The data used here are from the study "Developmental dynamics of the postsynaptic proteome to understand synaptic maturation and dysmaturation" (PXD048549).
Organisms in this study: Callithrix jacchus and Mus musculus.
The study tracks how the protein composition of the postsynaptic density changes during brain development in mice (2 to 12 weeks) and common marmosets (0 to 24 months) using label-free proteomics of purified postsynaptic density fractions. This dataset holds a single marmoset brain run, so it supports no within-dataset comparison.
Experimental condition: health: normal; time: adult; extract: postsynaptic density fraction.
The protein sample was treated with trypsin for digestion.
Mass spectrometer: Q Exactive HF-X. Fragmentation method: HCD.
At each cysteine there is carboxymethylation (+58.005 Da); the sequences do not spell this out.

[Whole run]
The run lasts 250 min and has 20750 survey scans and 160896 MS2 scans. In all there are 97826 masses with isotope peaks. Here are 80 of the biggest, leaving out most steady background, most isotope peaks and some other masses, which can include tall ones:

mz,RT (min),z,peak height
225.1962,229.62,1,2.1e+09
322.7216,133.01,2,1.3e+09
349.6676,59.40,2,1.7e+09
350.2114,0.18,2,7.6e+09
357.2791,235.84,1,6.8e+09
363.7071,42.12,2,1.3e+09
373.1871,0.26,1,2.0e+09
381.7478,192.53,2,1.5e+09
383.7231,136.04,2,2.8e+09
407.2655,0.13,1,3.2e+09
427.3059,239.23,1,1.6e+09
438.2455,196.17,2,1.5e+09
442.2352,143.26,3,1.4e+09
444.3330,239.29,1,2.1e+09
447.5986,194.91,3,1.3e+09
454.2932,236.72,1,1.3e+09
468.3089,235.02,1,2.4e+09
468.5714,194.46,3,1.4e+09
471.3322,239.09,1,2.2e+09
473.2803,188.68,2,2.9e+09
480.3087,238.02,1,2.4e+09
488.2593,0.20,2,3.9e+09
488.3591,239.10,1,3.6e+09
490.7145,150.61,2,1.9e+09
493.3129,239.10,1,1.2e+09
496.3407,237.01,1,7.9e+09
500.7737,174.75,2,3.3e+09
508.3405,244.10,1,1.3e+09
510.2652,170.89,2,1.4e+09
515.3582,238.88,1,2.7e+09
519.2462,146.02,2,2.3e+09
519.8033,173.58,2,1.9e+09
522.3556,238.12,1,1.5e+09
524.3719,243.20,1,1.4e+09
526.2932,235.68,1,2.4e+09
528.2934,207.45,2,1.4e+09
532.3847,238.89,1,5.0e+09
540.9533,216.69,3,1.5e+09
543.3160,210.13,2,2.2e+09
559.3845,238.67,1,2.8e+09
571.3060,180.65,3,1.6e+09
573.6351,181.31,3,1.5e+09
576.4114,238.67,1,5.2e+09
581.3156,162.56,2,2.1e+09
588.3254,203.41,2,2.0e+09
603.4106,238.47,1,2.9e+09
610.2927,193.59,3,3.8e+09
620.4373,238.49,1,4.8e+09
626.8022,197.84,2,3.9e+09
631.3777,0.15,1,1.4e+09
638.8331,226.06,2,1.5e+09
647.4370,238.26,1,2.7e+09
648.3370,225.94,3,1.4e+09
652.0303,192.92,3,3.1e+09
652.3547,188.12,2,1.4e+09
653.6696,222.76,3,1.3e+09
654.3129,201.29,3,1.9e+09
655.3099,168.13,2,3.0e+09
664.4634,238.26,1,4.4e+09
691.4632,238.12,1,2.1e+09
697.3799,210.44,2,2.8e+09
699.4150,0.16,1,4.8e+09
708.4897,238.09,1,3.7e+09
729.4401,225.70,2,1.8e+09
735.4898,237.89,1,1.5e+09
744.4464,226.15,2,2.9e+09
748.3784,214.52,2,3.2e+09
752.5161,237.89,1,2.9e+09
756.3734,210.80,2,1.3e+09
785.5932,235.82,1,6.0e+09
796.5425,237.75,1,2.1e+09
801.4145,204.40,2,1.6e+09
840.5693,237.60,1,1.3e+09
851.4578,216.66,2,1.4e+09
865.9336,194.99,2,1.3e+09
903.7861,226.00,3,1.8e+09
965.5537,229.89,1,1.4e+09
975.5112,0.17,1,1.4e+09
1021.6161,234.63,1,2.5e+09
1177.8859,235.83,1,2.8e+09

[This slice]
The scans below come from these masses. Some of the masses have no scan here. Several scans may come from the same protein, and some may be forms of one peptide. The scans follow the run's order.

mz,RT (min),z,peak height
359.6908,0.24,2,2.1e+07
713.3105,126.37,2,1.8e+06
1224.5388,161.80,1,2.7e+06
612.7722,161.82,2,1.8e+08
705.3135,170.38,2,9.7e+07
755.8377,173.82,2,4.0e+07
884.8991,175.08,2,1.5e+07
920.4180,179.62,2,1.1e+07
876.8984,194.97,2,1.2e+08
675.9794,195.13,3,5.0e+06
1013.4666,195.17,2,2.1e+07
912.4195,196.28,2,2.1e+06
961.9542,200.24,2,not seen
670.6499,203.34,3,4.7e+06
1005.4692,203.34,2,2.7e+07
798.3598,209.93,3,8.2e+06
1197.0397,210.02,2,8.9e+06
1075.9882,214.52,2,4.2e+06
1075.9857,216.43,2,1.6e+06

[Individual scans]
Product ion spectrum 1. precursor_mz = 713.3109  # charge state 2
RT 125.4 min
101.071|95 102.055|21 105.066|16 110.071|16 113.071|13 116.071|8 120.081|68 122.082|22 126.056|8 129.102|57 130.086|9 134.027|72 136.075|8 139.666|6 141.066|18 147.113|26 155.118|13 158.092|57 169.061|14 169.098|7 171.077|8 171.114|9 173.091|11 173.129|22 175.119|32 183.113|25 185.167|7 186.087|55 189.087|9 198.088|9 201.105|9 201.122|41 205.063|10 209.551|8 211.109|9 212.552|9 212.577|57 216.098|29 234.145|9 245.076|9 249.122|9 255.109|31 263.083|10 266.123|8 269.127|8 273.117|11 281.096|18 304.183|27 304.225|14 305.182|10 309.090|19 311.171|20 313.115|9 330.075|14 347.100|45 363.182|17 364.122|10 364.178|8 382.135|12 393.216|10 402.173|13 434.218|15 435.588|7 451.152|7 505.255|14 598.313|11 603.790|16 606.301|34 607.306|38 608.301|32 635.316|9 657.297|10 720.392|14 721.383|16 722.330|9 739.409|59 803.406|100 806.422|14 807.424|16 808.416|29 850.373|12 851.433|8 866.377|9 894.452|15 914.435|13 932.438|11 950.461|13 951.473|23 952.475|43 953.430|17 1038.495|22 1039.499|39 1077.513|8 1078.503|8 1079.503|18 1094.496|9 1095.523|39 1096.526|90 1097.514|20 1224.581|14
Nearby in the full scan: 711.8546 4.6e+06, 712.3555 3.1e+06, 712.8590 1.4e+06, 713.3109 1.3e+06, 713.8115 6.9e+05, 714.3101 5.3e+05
Marked peaks:
- Imm-Q, 101.071
- Imm-E, 102.055
- Imm-F, 120.081
- y1-H2O+, 129.102
- y1-NH3+, 130.086
- y1+, 147.113
- a2+, 158.092
- b2-NH3+, 169.061
- b2+, 186.087
- b3-NH3+, 330.075
- b3+, 347.100
- y3+, 393.216
- y5+, 635.316
- internal PANQM[+15.9949]V, 657.297
- y7-CH4SO+, 739.409
- y7+, 803.406
- y8-H2O+, 914.435
- y8+, 932.438
- y9+, 1079.503
ID: NACFEPANQM[+15.9949]VK, confident

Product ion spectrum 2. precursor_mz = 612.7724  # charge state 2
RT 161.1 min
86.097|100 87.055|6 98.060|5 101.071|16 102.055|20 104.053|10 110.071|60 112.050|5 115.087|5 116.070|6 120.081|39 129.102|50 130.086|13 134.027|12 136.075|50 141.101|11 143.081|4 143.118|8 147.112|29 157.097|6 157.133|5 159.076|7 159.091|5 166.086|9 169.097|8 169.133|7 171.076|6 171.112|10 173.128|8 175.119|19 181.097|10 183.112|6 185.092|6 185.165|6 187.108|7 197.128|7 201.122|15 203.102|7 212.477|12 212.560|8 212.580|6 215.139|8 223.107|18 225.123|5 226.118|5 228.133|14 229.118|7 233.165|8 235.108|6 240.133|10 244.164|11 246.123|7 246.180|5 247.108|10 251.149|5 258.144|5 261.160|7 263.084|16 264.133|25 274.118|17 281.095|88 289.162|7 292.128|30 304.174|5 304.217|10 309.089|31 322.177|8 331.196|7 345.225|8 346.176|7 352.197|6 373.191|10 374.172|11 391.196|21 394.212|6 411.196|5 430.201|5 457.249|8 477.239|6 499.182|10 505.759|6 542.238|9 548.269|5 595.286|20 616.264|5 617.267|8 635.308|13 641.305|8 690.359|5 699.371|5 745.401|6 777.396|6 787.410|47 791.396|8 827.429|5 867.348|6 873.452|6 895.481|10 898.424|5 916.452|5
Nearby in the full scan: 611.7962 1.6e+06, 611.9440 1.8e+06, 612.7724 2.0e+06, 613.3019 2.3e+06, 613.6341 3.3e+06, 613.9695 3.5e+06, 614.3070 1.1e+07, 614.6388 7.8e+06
Marked peaks:
- Imm-N, 87.055
- Imm-Q, 101.071
- Imm-E, 102.055
- Imm-M, 104.053
- Imm-F, 120.081
- y1-H2O+, 129.102
- y1-NH3+, 130.086
- a1+, 134.027
- y1+, 147.112
- y2+, 246.180
- a2+, 281.095
- b2+, 309.089
- internal FEP, 374.172
- y7++, 394.212
- internal PANQ, 411.196
- internal PANQM, 542.238
- internal PANQMV, 641.305
- y6+, 690.359
- y7+, 787.410
- y8+, 916.452
ID: CFEPANQMVK, leaning

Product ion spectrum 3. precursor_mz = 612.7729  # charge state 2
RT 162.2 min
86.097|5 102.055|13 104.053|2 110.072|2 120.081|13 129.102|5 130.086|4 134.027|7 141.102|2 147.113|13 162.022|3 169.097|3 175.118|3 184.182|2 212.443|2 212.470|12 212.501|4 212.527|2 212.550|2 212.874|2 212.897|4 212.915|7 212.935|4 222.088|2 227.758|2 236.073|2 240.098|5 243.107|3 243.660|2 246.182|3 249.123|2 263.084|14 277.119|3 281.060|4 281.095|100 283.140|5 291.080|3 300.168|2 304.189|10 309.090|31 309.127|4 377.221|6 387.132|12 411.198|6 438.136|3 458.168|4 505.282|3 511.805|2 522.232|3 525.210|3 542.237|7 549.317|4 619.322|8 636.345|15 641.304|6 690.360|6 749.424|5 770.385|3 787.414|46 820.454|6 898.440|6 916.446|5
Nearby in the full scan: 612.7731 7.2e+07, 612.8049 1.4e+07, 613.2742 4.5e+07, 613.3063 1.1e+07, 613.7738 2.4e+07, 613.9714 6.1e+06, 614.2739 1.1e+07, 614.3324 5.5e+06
Marked peaks:
- Imm-E, 102.055
- Imm-M, 104.053
- Imm-F, 120.081
- y1-H2O+, 129.102
- y1-NH3+, 130.086
- a1+, 134.027
- internal PA-CO, 141.102
- y1+, 147.113
- internal PA, 169.097
- internal NQ, 243.107
- y2+, 246.182
- internal FE-CO, 249.123
- internal FE, 277.119
- a2+, 281.095
- internal PAN, 283.140
- b2-H2O+, 291.080
- b2+, 309.090
- y3+, 377.221
- internal PANQ, 411.198
- b3+, 438.136
- y4+, 505.282
- internal PANQM, 542.237
- y5+, 619.322
- internal PANQMV, 641.304
- y6+, 690.360
- y7-NH3+, 770.385
- y7+, 787.414
- y8-H2O+, 898.440
- y8+, 916.446
ID: CFEPANQMVK, confident

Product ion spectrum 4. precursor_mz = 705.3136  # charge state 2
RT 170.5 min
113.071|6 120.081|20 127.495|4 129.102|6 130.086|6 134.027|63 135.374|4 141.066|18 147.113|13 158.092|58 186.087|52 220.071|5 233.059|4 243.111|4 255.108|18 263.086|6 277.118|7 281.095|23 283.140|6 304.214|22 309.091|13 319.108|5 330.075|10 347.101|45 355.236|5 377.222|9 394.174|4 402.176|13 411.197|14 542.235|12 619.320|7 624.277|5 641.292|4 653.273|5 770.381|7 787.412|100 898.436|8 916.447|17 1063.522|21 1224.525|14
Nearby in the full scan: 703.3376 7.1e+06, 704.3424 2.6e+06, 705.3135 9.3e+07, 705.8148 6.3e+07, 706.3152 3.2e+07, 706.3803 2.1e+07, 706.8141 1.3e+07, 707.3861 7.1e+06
Compared with scan 1, this peptide measures about 15.99 Da lighter. The peaks in common include that scan's b2+, b3+ and y1+. Moved by the same mass: that scan's y3+ to 377.222, y5+ to 619.320, y7+ to 787.412, y8+ to 916.447, y9+ to 1063.522.
Marked peaks:
- Imm-F, 120.081
- y1-H2O+, 129.102
- y1-NH3+, 130.086
- y1+, 147.113
- a2+, 158.092
- b2+, 186.087
- internal AC, 233.059
- internal FE, 277.118
- internal CF-CO, 281.095
- internal PAN, 283.140
- internal CF, 309.091
- a3+, 319.108
- b3-NH3+, 330.075
- b3+, 347.101
- y3+, 377.222
- internal PANQ, 411.197
- internal PANQM, 542.235
- y5+, 619.320
- y7-NH3+, 770.381
- y7+, 787.412
- y8-H2O+, 898.436
- y8+, 916.447
- y9+, 1063.522
- y10+, 1224.525
ID: NACFEPANQMVK, confident

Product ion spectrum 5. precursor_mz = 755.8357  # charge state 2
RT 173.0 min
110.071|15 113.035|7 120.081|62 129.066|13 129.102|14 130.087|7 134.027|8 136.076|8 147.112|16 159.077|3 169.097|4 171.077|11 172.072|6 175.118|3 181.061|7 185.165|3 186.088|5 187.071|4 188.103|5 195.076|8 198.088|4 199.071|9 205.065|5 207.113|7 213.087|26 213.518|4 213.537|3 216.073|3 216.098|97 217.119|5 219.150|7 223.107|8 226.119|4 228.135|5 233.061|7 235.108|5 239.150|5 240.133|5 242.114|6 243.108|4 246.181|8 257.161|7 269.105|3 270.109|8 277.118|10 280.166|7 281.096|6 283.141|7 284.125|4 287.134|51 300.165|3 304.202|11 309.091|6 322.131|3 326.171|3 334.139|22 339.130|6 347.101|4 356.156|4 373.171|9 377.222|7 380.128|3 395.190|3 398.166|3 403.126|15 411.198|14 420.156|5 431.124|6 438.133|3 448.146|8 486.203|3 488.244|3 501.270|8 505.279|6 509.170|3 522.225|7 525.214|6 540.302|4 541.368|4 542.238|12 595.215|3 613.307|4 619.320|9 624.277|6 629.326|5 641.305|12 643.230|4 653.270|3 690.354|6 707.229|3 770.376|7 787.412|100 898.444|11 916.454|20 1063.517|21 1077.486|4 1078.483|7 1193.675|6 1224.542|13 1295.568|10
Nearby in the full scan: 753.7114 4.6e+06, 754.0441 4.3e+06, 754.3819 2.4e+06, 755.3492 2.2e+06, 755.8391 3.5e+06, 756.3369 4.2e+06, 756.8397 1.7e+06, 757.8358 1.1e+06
Against scan 4, the neutral mass is about 101.04 Da heavier. Recurring here: that scan's y1+, y3+, y5+, y7+, y8+, y9+ and y10+. Moved by the same mass: that scan's b2+ to 287.134 (b3+ here), b3+ to 448.146 (b4+ here).
Marked peaks:
- Imm-F, 120.081
- y1-H2O+, 129.102
- y1-NH3+, 130.087
- y1+, 147.112
- internal PA, 169.097
- internal NA, 186.088
- a2+, 188.103
- b2-H2O+, 198.088
- b2-NH3+, 199.071
- internal AC-CO, 205.065
- b2+, 216.098
- internal AC, 233.061
- internal NQ, 243.108
- y2+, 246.181
- b3-NH3+, 270.109
- internal FE, 277.118
- internal CF-CO, 281.096
- internal PAN, 283.141
- b3+, 287.134
- internal CF, 309.091
- internal NAC, 347.101
- y3+, 377.222
- internal ACF, 380.128
- internal PANQ, 411.198
- a4+, 420.156
- b4-NH3+, 431.124
- internal CFE, 438.133
- b4+, 448.146
- y4+, 505.279
- internal ACFE, 509.170
- internal PANQM, 542.238
- b5+, 595.215
- y5+, 619.320
- internal PANQMV, 641.305
- y6+, 690.354
- b6-NH3+, 707.229
- y7-NH3+, 770.376
- y7+, 787.412
- y8-H2O+, 898.444
- y8+, 916.454
- y9+, 1063.517
- y10+, 1224.542
- y11+, 1295.568
ID: TNACFEPANQMVK, confident

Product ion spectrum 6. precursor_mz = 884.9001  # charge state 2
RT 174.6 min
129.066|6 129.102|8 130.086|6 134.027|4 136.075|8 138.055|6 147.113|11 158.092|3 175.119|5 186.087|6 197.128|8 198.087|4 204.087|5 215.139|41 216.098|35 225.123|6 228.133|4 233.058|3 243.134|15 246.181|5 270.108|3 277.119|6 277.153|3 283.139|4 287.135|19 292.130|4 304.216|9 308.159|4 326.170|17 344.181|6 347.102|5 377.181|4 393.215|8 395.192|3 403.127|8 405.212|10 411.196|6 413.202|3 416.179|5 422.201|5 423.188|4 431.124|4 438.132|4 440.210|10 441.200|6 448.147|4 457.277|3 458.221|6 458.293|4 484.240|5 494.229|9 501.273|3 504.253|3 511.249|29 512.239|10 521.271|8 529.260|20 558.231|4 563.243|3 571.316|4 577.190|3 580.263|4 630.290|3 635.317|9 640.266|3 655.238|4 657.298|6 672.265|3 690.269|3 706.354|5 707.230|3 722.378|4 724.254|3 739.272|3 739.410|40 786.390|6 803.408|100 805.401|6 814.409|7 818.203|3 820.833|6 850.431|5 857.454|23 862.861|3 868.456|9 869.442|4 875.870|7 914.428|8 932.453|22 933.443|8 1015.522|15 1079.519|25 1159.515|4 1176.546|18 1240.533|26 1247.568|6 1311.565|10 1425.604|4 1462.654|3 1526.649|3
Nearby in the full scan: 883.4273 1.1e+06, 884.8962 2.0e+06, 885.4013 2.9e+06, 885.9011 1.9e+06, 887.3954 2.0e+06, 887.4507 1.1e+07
Relative to scan 1, this peptide measures about 343.18 Da heavier. The peaks in common include that scan's y1+, y3+, y5+, y7+, y8+ and y9+. Shifted by that mass: scan 1's b2+ to 529.260 (b5+ here), b3+ to 690.269 (b6+ here).
Marked peaks:
- y1-H2O+, 129.102
- y1-NH3+, 130.086
- y1+, 147.113
- internal NA-CO, 158.092
- internal NA, 186.087
- internal TN-H2O, 198.087
- a2+, 215.139
- internal TN, 216.098
- b2-H2O+, 225.123
- internal AC, 233.058
- b2+, 243.134
- y2+, 246.181
- internal FE, 277.119
- internal PAN, 283.139
- internal TNA, 287.135
- b3-H2O+, 326.170
- b3+, 344.181
- internal NAC, 347.102
- y3+, 393.215
- internal PANQ, 411.196
- internal CFE, 438.132
- b4-H2O+, 440.210
- b4-NH3+, 441.200
- internal TNAC, 448.147
- y4-CH4SO+, 457.277
- b4+, 458.221
- y4-NH3+, 504.253
- b5-H2O+, 511.249
- b5-NH3+, 512.239
- y4+, 521.271
- b5+, 529.260
- internal PANQM[+15.9949], 558.231
- y5-CH4SO+, 571.316
- y5+, 635.317
- internal PANQM[+15.9949]V, 657.298
- b6-H2O+, 672.265
- b6+, 690.269
- y6+, 706.354
- y7-CH4SO+, 739.410
- y7-NH3+, 786.390
- y7+, 803.408
- y8-CH4SO+, 868.456
- y8-H2O+, 914.428
- y8+, 932.453
- y9-CH4SO+, 1015.522
- y9+, 1079.519
- y10+, 1240.533
- y11-CH4SO+, 1247.568
- y11+, 1311.565
- y12+, 1425.604
- y13-CH4SO+, 1462.654
- y13+, 1526.649
ID: EITNACFEPANQM[+15.9949]VK, confident

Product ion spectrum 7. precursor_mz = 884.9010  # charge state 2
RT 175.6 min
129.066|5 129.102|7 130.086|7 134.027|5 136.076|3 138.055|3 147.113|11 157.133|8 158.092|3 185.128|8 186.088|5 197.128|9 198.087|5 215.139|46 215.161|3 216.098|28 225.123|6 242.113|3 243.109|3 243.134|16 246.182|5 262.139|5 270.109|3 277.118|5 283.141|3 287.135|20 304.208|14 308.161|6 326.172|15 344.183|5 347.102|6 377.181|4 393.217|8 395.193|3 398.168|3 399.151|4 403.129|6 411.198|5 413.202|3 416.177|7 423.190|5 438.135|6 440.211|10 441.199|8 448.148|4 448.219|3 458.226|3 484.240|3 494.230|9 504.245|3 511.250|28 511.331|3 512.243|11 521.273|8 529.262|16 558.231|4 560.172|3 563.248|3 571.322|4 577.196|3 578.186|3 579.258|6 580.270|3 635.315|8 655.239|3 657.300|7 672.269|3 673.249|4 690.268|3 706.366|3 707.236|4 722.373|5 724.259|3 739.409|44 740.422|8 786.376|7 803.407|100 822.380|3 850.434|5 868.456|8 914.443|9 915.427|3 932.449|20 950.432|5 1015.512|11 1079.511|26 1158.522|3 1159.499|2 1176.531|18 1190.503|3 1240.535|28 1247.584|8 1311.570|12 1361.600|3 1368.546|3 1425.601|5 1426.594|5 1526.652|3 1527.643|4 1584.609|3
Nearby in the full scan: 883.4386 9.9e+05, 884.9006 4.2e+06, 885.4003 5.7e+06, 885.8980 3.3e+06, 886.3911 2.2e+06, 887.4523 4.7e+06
Same precursor as scan 6. Shared peaks include that scan's y6+, y7+, y8+, y9+, y10+, y11+, y12+ and y13+.
Marked peaks:
- y1-H2O+, 129.102
- y1-NH3+, 130.086
- y1+, 147.113
- internal NA-CO, 158.092
- internal NA, 186.088
- internal TN-H2O, 198.087
- a2+, 215.139
- internal TN, 216.098
- b2-H2O+, 225.123
- internal NQ, 243.109
- b2+, 243.134
- y2+, 246.182
- internal FE, 277.118
- internal PAN, 283.141
- internal TNA, 287.135
- b3-H2O+, 326.172
- b3+, 344.183
- internal NAC, 347.102
- y3+, 393.217
- internal PANQ, 411.198
- internal CFE, 438.135
- b4-H2O+, 440.211
- b4-NH3+, 441.199
- internal TNAC, 448.148
- b4+, 458.226
- y4-NH3+, 504.245
- b5-H2O+, 511.250
- b5-NH3+, 512.243
- y4+, 521.273
- b5+, 529.262
- internal PANQM[+15.9949], 558.231
- y5-CH4SO+, 571.322
- y5+, 635.315
- internal PANQM[+15.9949]V, 657.300
- b6-H2O+, 672.269
- b6-NH3+, 673.249
- b6+, 690.268
- y6+, 706.366
- y7-CH4SO+, 739.409
- y7-NH3+, 786.376
- y7+, 803.407
- y8-CH4SO+, 868.456
- y8-H2O+, 914.443
- y8-NH3+, 915.427
- y8+, 932.449
- y9+, 1079.511
- y10-CH4SO+, 1176.531
- y10+, 1240.535
- y11+, 1311.570
- y12+, 1425.601
- y12+ iso1, 1426.594
- y13+, 1526.652
- y13+ iso1, 1527.643
ID: EITNACFEPANQM[+15.9949]VK, confident

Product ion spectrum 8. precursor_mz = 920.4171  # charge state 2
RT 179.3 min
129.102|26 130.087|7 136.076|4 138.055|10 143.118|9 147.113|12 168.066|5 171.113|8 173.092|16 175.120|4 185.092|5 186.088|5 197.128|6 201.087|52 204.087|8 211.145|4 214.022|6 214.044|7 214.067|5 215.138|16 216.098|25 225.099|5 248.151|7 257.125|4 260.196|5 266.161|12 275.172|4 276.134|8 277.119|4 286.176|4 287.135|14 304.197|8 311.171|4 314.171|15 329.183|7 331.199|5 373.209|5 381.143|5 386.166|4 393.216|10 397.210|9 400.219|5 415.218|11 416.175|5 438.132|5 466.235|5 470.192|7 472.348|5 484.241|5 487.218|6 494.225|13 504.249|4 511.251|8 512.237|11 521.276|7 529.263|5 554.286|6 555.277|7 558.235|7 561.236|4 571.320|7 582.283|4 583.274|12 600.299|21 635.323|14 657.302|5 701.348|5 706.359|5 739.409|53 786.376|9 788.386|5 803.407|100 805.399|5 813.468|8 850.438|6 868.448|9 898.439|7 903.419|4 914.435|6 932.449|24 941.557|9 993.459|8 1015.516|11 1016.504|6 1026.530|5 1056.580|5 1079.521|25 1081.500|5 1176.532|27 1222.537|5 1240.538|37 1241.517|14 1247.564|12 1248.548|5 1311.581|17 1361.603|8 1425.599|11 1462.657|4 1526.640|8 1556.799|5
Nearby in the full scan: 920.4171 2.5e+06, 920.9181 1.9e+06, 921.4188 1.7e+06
Relative to scan 7, the neutral mass is about 71.03 Da heavier. Recurring here: scan 7's y6+, y7+, y8+, y9+, y10+, y11+, y12+ and y13+. Moved by the same mass: that scan's b2+ to 314.171 (b3+ here), b3+ to 415.218 (b4+ here), b4+ to 529.263 (b5+ here), b5+ to 600.299 (b6+ here).
Marked peaks:
- y1-H2O+, 129.102
- y1-NH3+, 130.087
- y1+, 147.113
- a2+, 173.092
- internal NA, 186.088
- internal IT-H2O, 197.128
- b2+, 201.087
- internal IT, 215.138
- internal TN, 216.098
- internal FE, 277.119
- a3+, 286.176
- internal TNA, 287.135
- internal ITN-H2O, 311.171
- b3+, 314.171
- internal ITN, 329.183
- y3+, 393.216
- b4-H2O+, 397.210
- internal ITNA, 400.219
- b4+, 415.218
- internal CFE, 438.132
- y4-NH3+, 504.249
- b5-H2O+, 511.251
- b5-NH3+, 512.237
- y4+, 521.276
- b5+, 529.263
- internal PANQM[+15.9949], 558.235
- y5-CH4SO+, 571.320
- b6-H2O+, 582.283
- b6-NH3+, 583.274
- b6+, 600.299
- y5+, 635.323
- internal PANQM[+15.9949]V, 657.302
- y6+, 706.359
- y7-CH4SO+, 739.409
- y7-NH3+, 786.376
- y7+, 803.407
- y8-CH4SO+, 868.448
- y8-H2O+, 914.435
- y8+, 932.449
- y9-CH4SO+, 1015.516
- y9+, 1079.521
- y10-CH4SO+, 1176.532
- y10-H2O+, 1222.537
- y10+, 1240.538
- y11+, 1311.581
- y12+, 1425.599
- y13-CH4SO+, 1462.657
- y13+, 1526.640
ID: AEITNACFEPANQM[+15.9949]VK, confident

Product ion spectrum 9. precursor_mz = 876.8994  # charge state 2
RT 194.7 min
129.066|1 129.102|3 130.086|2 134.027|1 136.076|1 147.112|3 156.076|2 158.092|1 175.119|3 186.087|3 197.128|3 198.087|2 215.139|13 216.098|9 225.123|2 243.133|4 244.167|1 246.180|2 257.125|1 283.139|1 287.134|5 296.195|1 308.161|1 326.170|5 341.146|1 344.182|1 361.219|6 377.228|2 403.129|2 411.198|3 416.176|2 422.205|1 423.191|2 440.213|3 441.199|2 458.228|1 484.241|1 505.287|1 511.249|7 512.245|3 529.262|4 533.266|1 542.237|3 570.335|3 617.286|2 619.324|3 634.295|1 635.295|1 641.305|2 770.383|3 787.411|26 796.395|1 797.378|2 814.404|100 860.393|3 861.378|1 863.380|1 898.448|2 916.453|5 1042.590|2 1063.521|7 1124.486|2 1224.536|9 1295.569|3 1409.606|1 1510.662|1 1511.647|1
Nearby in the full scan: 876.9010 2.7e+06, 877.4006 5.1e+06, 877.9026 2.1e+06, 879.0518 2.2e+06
Against scan 6, this peptide measures about 16.00 Da lighter. The peaks in common include scan 6's b2+, b3+, b4+, b5+, y1+ and y2+. Moved by the same mass: scan 6's y5+ to 619.324, y7+ to 787.411, y8+ to 916.453, y9+ to 1063.521, y10+ to 1224.536.
Marked peaks:
- y1-H2O+, 129.102
- y1-NH3+, 130.086
- y1+, 147.112
- a2+, 215.139
- b2-H2O+, 225.123
- b2+, 243.133
- y2+, 246.180
- internal PAN, 283.139
- internal TNA, 287.134
- b3-H2O+, 326.170
- b3+, 344.182
- internal PANQ, 411.198
- b4-H2O+, 440.213
- b4-NH3+, 441.199
- b4+, 458.228
- y4+, 505.287
- b5-H2O+, 511.249
- b5+, 529.262
- internal PANQM, 542.237
- y5+, 619.324
- internal PANQMV, 641.305
- y7-NH3+, 770.383
- y7+, 787.411
- y8-H2O+, 898.448
- y8+, 916.453
- y9+, 1063.521
- y10+, 1224.536
- y11+, 1295.569
- y12+, 1409.606
- y13+, 1510.662
ID: EITNACFEPANQMVK, confident

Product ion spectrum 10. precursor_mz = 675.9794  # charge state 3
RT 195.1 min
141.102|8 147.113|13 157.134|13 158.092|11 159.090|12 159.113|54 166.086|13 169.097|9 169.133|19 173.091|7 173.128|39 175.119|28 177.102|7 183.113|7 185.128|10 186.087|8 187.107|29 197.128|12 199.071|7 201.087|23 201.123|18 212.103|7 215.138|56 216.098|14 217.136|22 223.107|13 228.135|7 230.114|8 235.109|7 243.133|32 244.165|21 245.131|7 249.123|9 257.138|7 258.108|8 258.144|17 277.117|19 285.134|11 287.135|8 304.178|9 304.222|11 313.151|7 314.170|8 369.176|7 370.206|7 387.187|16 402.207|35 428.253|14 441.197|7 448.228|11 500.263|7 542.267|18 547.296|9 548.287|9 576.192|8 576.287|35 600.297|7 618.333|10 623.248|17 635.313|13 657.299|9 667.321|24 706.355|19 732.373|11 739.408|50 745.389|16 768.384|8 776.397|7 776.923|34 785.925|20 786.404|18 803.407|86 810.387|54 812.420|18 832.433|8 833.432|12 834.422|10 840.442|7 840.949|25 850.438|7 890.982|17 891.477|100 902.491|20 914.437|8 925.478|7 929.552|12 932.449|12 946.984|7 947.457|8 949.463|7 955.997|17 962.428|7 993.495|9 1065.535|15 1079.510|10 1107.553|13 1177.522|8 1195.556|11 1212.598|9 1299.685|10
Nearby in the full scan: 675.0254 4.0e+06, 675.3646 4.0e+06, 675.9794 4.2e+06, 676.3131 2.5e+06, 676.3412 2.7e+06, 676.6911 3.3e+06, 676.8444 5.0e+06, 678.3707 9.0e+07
Compared with scan 8, the neutral mass is about 186.10 Da heavier. The peaks in common include that scan's y1+, y5+, y6+, y7+, y8+ and y9+. Shifted by that mass: that scan's b2+ to 387.187 (b4+ here), b6+ to 786.404 (b8+ here).
Marked peaks:
- y1+, 147.113
- a2+, 159.113
- b2-H2O+, 169.097
- b2+, 187.107
- b3+, 258.144
- internal TNA, 287.135
- internal AEI, 314.170
- b4-H2O+, 369.176
- y7-CH4SO++, 370.206
- b4+, 387.187
- y7++, 402.207
- y5+, 635.313
- internal PANQM[+15.9949]V, 657.299
- y6+, 706.355
- y7-CH4SO+, 739.408
- b8-H2O+, 768.384
- b8+, 786.404
- y7+, 803.407
- y8-H2O+, 914.437
- y8+, 932.449
- y9+, 1079.510
ID: SVAEITNACFEPANQM[+15.9949]VK, confident

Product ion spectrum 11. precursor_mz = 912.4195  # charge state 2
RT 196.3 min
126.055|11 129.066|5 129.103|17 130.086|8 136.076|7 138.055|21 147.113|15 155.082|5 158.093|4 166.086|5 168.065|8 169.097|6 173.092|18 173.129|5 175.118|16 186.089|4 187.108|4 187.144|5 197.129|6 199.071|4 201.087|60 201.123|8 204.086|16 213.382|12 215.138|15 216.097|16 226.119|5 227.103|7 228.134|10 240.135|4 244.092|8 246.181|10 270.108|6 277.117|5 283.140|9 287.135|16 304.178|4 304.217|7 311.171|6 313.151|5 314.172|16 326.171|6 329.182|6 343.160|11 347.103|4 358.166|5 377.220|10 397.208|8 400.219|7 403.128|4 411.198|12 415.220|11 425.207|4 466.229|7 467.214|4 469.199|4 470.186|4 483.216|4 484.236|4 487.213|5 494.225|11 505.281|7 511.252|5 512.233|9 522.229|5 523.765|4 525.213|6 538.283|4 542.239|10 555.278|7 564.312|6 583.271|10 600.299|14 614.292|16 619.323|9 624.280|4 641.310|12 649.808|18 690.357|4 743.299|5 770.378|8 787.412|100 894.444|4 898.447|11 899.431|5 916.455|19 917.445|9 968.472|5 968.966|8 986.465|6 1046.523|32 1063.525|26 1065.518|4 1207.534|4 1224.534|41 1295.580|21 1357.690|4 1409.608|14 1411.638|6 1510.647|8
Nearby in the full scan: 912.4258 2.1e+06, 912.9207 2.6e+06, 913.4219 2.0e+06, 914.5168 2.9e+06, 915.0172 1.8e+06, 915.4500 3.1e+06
Against scan 8, the neutral mass is about 16.00 Da lighter. The peaks in common include that scan's b2+, b3+, b4+, b6+ and y1+. Moved by the same mass: scan 8's y3+ to 377.220, y4+ to 505.281, y5+ to 619.323, y6+ to 690.357, y7+ to 787.412.
Marked peaks:
- y1-H2O+, 129.103
- y1-NH3+, 130.086
- y1+, 147.113
- internal NA-CO, 158.093
- internal PA, 169.097
- a2+, 173.092
- internal NA, 186.089
- internal IT-CO, 187.144
- internal IT-H2O, 197.129
- b2+, 201.087
- internal IT, 215.138
- internal TN, 216.097
- internal EP, 227.103
- y2+, 246.181
- internal FE, 277.117
- internal PAN, 283.140
- internal TNA, 287.135
- internal ITN-H2O, 311.171
- b3+, 314.172
- internal ITN, 329.182
- internal NAC, 347.103
- y3+, 377.220
- b4-H2O+, 397.208
- internal ITNA, 400.219
- internal PANQ, 411.198
- b4+, 415.220
- y4+, 505.281
- b5-H2O+, 511.252
- b5-NH3+, 512.233
- internal PANQM, 542.239
- b6-NH3+, 583.271
- b6+, 600.299
- y5+, 619.323
- internal PANQMV, 641.310
- y6+, 690.357
- b7-H2O+, 743.299
- y7-NH3+, 770.378
- y7+, 787.412
- y8-H2O+, 898.447
- y8-NH3+, 899.431
- y8+, 916.455
- y9+, 1063.525
- y10+, 1224.534
- y11+, 1295.580
- y12+, 1409.608
ID: AEITNACFEPANQMVK, confident

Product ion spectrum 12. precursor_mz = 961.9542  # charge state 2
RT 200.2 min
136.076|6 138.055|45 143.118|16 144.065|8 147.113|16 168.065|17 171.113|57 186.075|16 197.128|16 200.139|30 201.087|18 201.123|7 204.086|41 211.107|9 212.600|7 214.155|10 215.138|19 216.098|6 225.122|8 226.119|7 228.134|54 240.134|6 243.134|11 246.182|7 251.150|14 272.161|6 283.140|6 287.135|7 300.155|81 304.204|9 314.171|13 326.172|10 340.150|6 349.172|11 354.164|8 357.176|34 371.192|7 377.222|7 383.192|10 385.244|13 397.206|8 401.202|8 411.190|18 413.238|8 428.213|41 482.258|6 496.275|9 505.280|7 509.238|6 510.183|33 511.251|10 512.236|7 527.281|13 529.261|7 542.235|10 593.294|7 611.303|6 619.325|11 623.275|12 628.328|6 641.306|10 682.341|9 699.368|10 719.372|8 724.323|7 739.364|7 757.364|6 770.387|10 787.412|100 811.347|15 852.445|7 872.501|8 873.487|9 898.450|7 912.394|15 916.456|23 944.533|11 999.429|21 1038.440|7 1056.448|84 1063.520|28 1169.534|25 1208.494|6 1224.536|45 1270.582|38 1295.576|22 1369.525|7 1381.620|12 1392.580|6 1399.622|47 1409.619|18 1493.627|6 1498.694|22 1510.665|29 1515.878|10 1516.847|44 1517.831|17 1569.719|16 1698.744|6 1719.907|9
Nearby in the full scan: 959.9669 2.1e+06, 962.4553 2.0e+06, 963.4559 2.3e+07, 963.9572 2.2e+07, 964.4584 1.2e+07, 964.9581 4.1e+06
Against scan 11, this peptide measures about 99.07 Da heavier. The peaks in common include that scan's y4+, y5+, y7+, y8+, y9+, y10+, y11+ and y12+. Moved by the same mass: that scan's b2+ to 300.155 (b3+ here), b3+ to 413.238 (b4+ here), b6+ to 699.368 (b7+ here).
Marked peaks:
- a2+, 143.118
- y1+, 147.113
- b2+, 171.113
- y2+, 246.182
- a3+, 272.161
- internal PAN, 283.140
- internal TNA, 287.135
- b3+, 300.155
- internal AEI, 314.171
- y3+, 377.222
- a4+, 385.244
- b4+, 413.238
- b5-H2O+, 496.275
- y4+, 505.280
- internal PANQM, 542.235
- b6-NH3+, 611.303
- y5+, 619.325
- b6+, 628.328
- internal PANQMV, 641.306
- b7-NH3+, 682.341
- b7+, 699.368
- y7-NH3+, 770.387
- y7+, 787.412
- y8-H2O+, 898.450
- y8+, 916.456
- y9+, 1063.520
- y10+, 1224.536
- y11+, 1295.576
- y12-NH3+, 1392.580
- y12+, 1409.619
- y13-NH3+, 1493.627
- y13+, 1510.665
ID: VAEITNACFEPANQMVK, confident

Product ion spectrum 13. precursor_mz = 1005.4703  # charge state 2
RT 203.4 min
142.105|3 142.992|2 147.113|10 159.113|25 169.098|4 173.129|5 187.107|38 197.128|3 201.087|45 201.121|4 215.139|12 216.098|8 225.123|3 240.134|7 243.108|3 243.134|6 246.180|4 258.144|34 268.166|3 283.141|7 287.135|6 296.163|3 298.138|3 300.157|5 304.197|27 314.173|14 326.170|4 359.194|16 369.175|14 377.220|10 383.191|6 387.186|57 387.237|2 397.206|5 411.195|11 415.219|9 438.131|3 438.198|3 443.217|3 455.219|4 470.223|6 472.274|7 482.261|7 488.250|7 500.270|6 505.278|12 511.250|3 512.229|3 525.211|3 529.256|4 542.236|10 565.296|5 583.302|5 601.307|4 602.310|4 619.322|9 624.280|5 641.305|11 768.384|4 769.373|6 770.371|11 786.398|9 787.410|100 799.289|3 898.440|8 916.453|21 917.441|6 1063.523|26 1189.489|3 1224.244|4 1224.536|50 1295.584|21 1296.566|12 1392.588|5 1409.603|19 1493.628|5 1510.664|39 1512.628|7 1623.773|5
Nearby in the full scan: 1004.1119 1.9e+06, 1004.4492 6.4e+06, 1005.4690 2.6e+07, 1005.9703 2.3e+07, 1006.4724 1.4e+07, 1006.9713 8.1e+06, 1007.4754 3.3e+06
Relative to scan 10, this peptide measures about 15.99 Da lighter. The peaks in common include that scan's b2+, b3+, b4+, b8+ and y1+. Shifted by that mass: that scan's y5+ to 619.322, y7+ to 787.410, y8+ to 916.453, y9+ to 1063.523.
Marked peaks:
- y1+, 147.113
- a2+, 159.113
- b2-H2O+, 169.098
- b2+, 187.107
- internal IT-H2O, 197.128
- internal AE, 201.087
- internal IT, 215.139
- internal TN, 216.098
- internal EI-H2O, 225.123
- b3-H2O+, 240.134
- internal NQ, 243.108
- internal EI, 243.134
- y2+, 246.180
- b3+, 258.144
- internal PAN, 283.141
- internal TNA, 287.135
- internal EPA, 298.138
- internal VAE, 300.157
- internal AEI, 314.173
- a4+, 359.194
- b4-H2O+, 369.175
- y3+, 377.220
- b4+, 387.186
- internal PANQ, 411.195
- internal AEIT, 415.219
- internal CFE, 438.131
- a5+, 472.274
- b5-H2O+, 482.261
- y4-NH3+, 488.250
- b5+, 500.270
- y4+, 505.278
- internal PANQM, 542.236
- b6-H2O+, 583.302
- y5+, 619.322
- internal PANQMV, 641.305
- b8-H2O+, 768.384
- b8-NH3+, 769.373
- b8+, 786.398
- y7+, 787.410
- y8-H2O+, 898.440
- y8+, 916.453
- y9+, 1063.523
- y10+, 1224.536
- y12-NH3+, 1392.588
- y12+, 1409.603
- y13-NH3+, 1493.628
- y13+, 1510.664
ID: SVAEITNACFEPANQMVK, confident

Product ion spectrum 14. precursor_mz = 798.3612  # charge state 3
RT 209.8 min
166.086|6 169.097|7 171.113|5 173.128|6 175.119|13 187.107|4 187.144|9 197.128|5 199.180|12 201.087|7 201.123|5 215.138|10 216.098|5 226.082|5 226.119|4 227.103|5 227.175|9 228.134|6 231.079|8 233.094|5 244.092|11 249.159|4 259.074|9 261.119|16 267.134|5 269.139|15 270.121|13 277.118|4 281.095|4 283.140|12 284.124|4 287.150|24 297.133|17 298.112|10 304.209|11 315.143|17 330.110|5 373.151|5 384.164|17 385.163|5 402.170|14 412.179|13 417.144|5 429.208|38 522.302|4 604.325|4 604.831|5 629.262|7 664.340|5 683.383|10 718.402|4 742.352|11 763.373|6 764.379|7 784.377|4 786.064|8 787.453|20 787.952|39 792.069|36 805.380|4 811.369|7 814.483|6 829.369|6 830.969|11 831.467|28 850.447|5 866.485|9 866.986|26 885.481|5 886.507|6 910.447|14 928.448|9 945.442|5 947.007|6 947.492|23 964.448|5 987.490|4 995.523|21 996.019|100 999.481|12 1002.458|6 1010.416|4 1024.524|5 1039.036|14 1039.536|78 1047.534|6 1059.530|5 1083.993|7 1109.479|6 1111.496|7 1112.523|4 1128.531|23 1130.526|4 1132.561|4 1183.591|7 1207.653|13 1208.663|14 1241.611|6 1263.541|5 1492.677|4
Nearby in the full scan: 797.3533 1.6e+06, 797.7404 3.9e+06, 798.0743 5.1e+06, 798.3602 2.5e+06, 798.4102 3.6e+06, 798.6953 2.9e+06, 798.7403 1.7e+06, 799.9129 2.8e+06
Marked peaks:
- y2-NH3+, 244.092
- y2+, 261.119
- y4-NH3+, 412.179
- y4+, 429.208
- b5+, 629.262
- b6+, 742.352
- b14++, 764.379
- b7-H2O+, 811.369
- b7+, 829.369
- b8-H2O+, 910.447
- b8+, 928.448
- b9+, 999.481
- b10-NH3+, 1111.496
- b10+, 1128.531
- b11+, 1241.611
ID: AYHEQLSVAEITNACFEPANQ, confident

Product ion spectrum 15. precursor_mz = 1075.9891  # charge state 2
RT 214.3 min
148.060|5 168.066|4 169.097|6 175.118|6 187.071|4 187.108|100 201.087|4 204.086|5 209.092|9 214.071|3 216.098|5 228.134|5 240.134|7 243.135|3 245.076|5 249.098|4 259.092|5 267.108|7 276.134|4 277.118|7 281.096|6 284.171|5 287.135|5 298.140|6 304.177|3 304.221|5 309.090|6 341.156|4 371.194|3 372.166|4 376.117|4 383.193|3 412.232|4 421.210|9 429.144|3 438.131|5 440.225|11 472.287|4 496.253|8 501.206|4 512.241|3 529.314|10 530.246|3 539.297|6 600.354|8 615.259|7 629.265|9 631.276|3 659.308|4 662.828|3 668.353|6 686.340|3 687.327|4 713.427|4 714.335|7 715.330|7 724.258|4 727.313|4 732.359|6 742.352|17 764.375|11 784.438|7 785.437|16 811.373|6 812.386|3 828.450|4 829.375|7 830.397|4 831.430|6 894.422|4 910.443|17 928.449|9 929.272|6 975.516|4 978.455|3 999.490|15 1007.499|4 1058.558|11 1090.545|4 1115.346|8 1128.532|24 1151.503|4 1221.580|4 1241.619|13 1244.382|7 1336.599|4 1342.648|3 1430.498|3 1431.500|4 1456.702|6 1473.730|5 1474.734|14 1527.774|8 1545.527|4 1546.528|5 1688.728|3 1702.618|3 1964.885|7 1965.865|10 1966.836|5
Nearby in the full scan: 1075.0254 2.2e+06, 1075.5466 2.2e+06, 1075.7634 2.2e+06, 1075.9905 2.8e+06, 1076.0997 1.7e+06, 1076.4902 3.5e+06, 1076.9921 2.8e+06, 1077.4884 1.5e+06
Compared with scan 14, the neutral mass is about 242.10 Da lighter. Shared peaks include that scan's b5+, b6+, b7+, b8+, b9+, b10+, b11+ and b14++. Moved by the same mass: scan 14's y4+ to 187.108 (y2+ here).
Marked peaks:
- y2-H2O+, 169.097
- y2+, 187.108
- internal TNA, 287.135
- y3-H2O+, 298.140
- internal EQL, 371.194
- b3+, 372.166
- internal CFE, 438.131
- b4+, 501.206
- b5+, 629.265
- b12-H2O++, 662.828
- b6+, 742.352
- b14++, 764.375
- b7-H2O+, 811.373
- b7+, 829.375
- b8-H2O+, 910.443
- b8+, 928.449
- b9+, 999.490
- b10+, 1128.532
- b11+, 1241.619
- b12+, 1342.648
- b13+, 1456.702
- b17+, 1964.885
ID: AYHEQLSVAEITNACFEPA, confident

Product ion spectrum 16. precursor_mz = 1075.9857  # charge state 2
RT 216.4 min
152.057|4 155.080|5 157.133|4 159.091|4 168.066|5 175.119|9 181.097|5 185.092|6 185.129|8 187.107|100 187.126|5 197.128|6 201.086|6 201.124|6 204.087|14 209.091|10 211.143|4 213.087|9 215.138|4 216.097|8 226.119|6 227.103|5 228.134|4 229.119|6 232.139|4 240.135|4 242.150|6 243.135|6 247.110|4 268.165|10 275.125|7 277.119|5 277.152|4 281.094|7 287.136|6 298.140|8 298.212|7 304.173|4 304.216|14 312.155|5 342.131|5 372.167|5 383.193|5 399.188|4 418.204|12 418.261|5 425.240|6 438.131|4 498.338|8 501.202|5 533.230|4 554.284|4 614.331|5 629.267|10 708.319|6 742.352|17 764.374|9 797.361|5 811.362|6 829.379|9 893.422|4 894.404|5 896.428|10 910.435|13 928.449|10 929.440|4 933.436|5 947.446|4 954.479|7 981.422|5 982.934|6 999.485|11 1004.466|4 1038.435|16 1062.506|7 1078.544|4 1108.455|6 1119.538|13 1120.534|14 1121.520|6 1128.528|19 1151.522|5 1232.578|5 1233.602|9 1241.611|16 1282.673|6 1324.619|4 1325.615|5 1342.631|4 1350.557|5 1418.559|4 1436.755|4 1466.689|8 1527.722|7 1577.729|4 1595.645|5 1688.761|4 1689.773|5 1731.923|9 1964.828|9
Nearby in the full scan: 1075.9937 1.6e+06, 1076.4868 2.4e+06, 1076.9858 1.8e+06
The same precursor as scan 15, but 2 min later. Recurring here: that scan's b6+, b7+, b8+, b9+, b10+, b11+, b14++ and y2+.
Marked peaks:
- y2+, 187.107
- internal TNA, 287.136
- y3-H2O+, 298.140
- b3+, 372.167
- internal CFE, 438.131
- b4+, 501.202
- b5+, 629.267
- b6+, 742.352
- b14++, 764.374
- b7-H2O+, 811.362
- b7+, 829.379
- b8-H2O+, 910.435
- b8+, 928.449
- b17++, 982.934
- b9+, 999.485
- b10+, 1128.528
- b11+, 1241.611
- b14+, 1527.722
- b15+, 1688.761
- b15+ iso1, 1689.773
ID: AYHEQLSVAEITNACFEPA, confident

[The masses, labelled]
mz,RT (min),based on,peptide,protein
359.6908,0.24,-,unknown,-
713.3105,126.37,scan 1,NACFEPANQM[+15.9949]VK,Tuba1b (or a close relative)
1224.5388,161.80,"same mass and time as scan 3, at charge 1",CFEPANQMVK,Tuba1b (or a close relative)
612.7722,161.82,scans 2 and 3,CFEPANQMVK,Tuba1b (or a close relative)
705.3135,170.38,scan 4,NACFEPANQMVK,Tuba1b (or a close relative)
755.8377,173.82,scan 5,TNACFEPANQMVK,Tuba1b (or a close relative)
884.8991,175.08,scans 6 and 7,EITNACFEPANQM[+15.9949]VK,Tuba1b (or a close relative)
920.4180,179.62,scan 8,AEITNACFEPANQM[+15.9949]VK,Tuba1b (or a close relative)
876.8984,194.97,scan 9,EITNACFEPANQMVK,Tuba1b (or a close relative)
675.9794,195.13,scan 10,SVAEITNACFEPANQM[+15.9949]VK,Tuba1b (or a close relative)
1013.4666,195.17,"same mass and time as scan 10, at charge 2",SVAEITNACFEPANQM[+15.9949]VK,Tuba1b (or a close relative)
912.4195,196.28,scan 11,AEITNACFEPANQMVK,Tuba1b (or a close relative)
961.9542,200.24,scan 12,VAEITNACFEPANQMVK,Tuba1b (or a close relative)
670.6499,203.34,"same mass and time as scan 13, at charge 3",SVAEITNACFEPANQMVK,Tuba1b (or a close relative)
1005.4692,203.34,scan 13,SVAEITNACFEPANQMVK,Tuba1b (or a close relative)
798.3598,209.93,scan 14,AYHEQLSVAEITNACFEPANQ,Tuba1b (or a close relative)
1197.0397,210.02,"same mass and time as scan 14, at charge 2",AYHEQLSVAEITNACFEPANQ,Tuba1b (or a close relative)
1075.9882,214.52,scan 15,AYHEQLSVAEITNACFEPA,Tuba1b (or a close relative)
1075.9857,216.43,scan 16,AYHEQLSVAEITNACFEPA,Tuba1b (or a close relative)

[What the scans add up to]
- Scans 1, 3, 4, 5, 6, 7, 8, 9, 10, 11, 12, 13, 14, 15 and 16: 9 peptides of Tubulin alpha-1B chain (Tuba1b, P05213, Mus musculus). These scans cover residues 281-304 of its 451 residues. Each could also come from a close relative. Scan 2 may belong here too.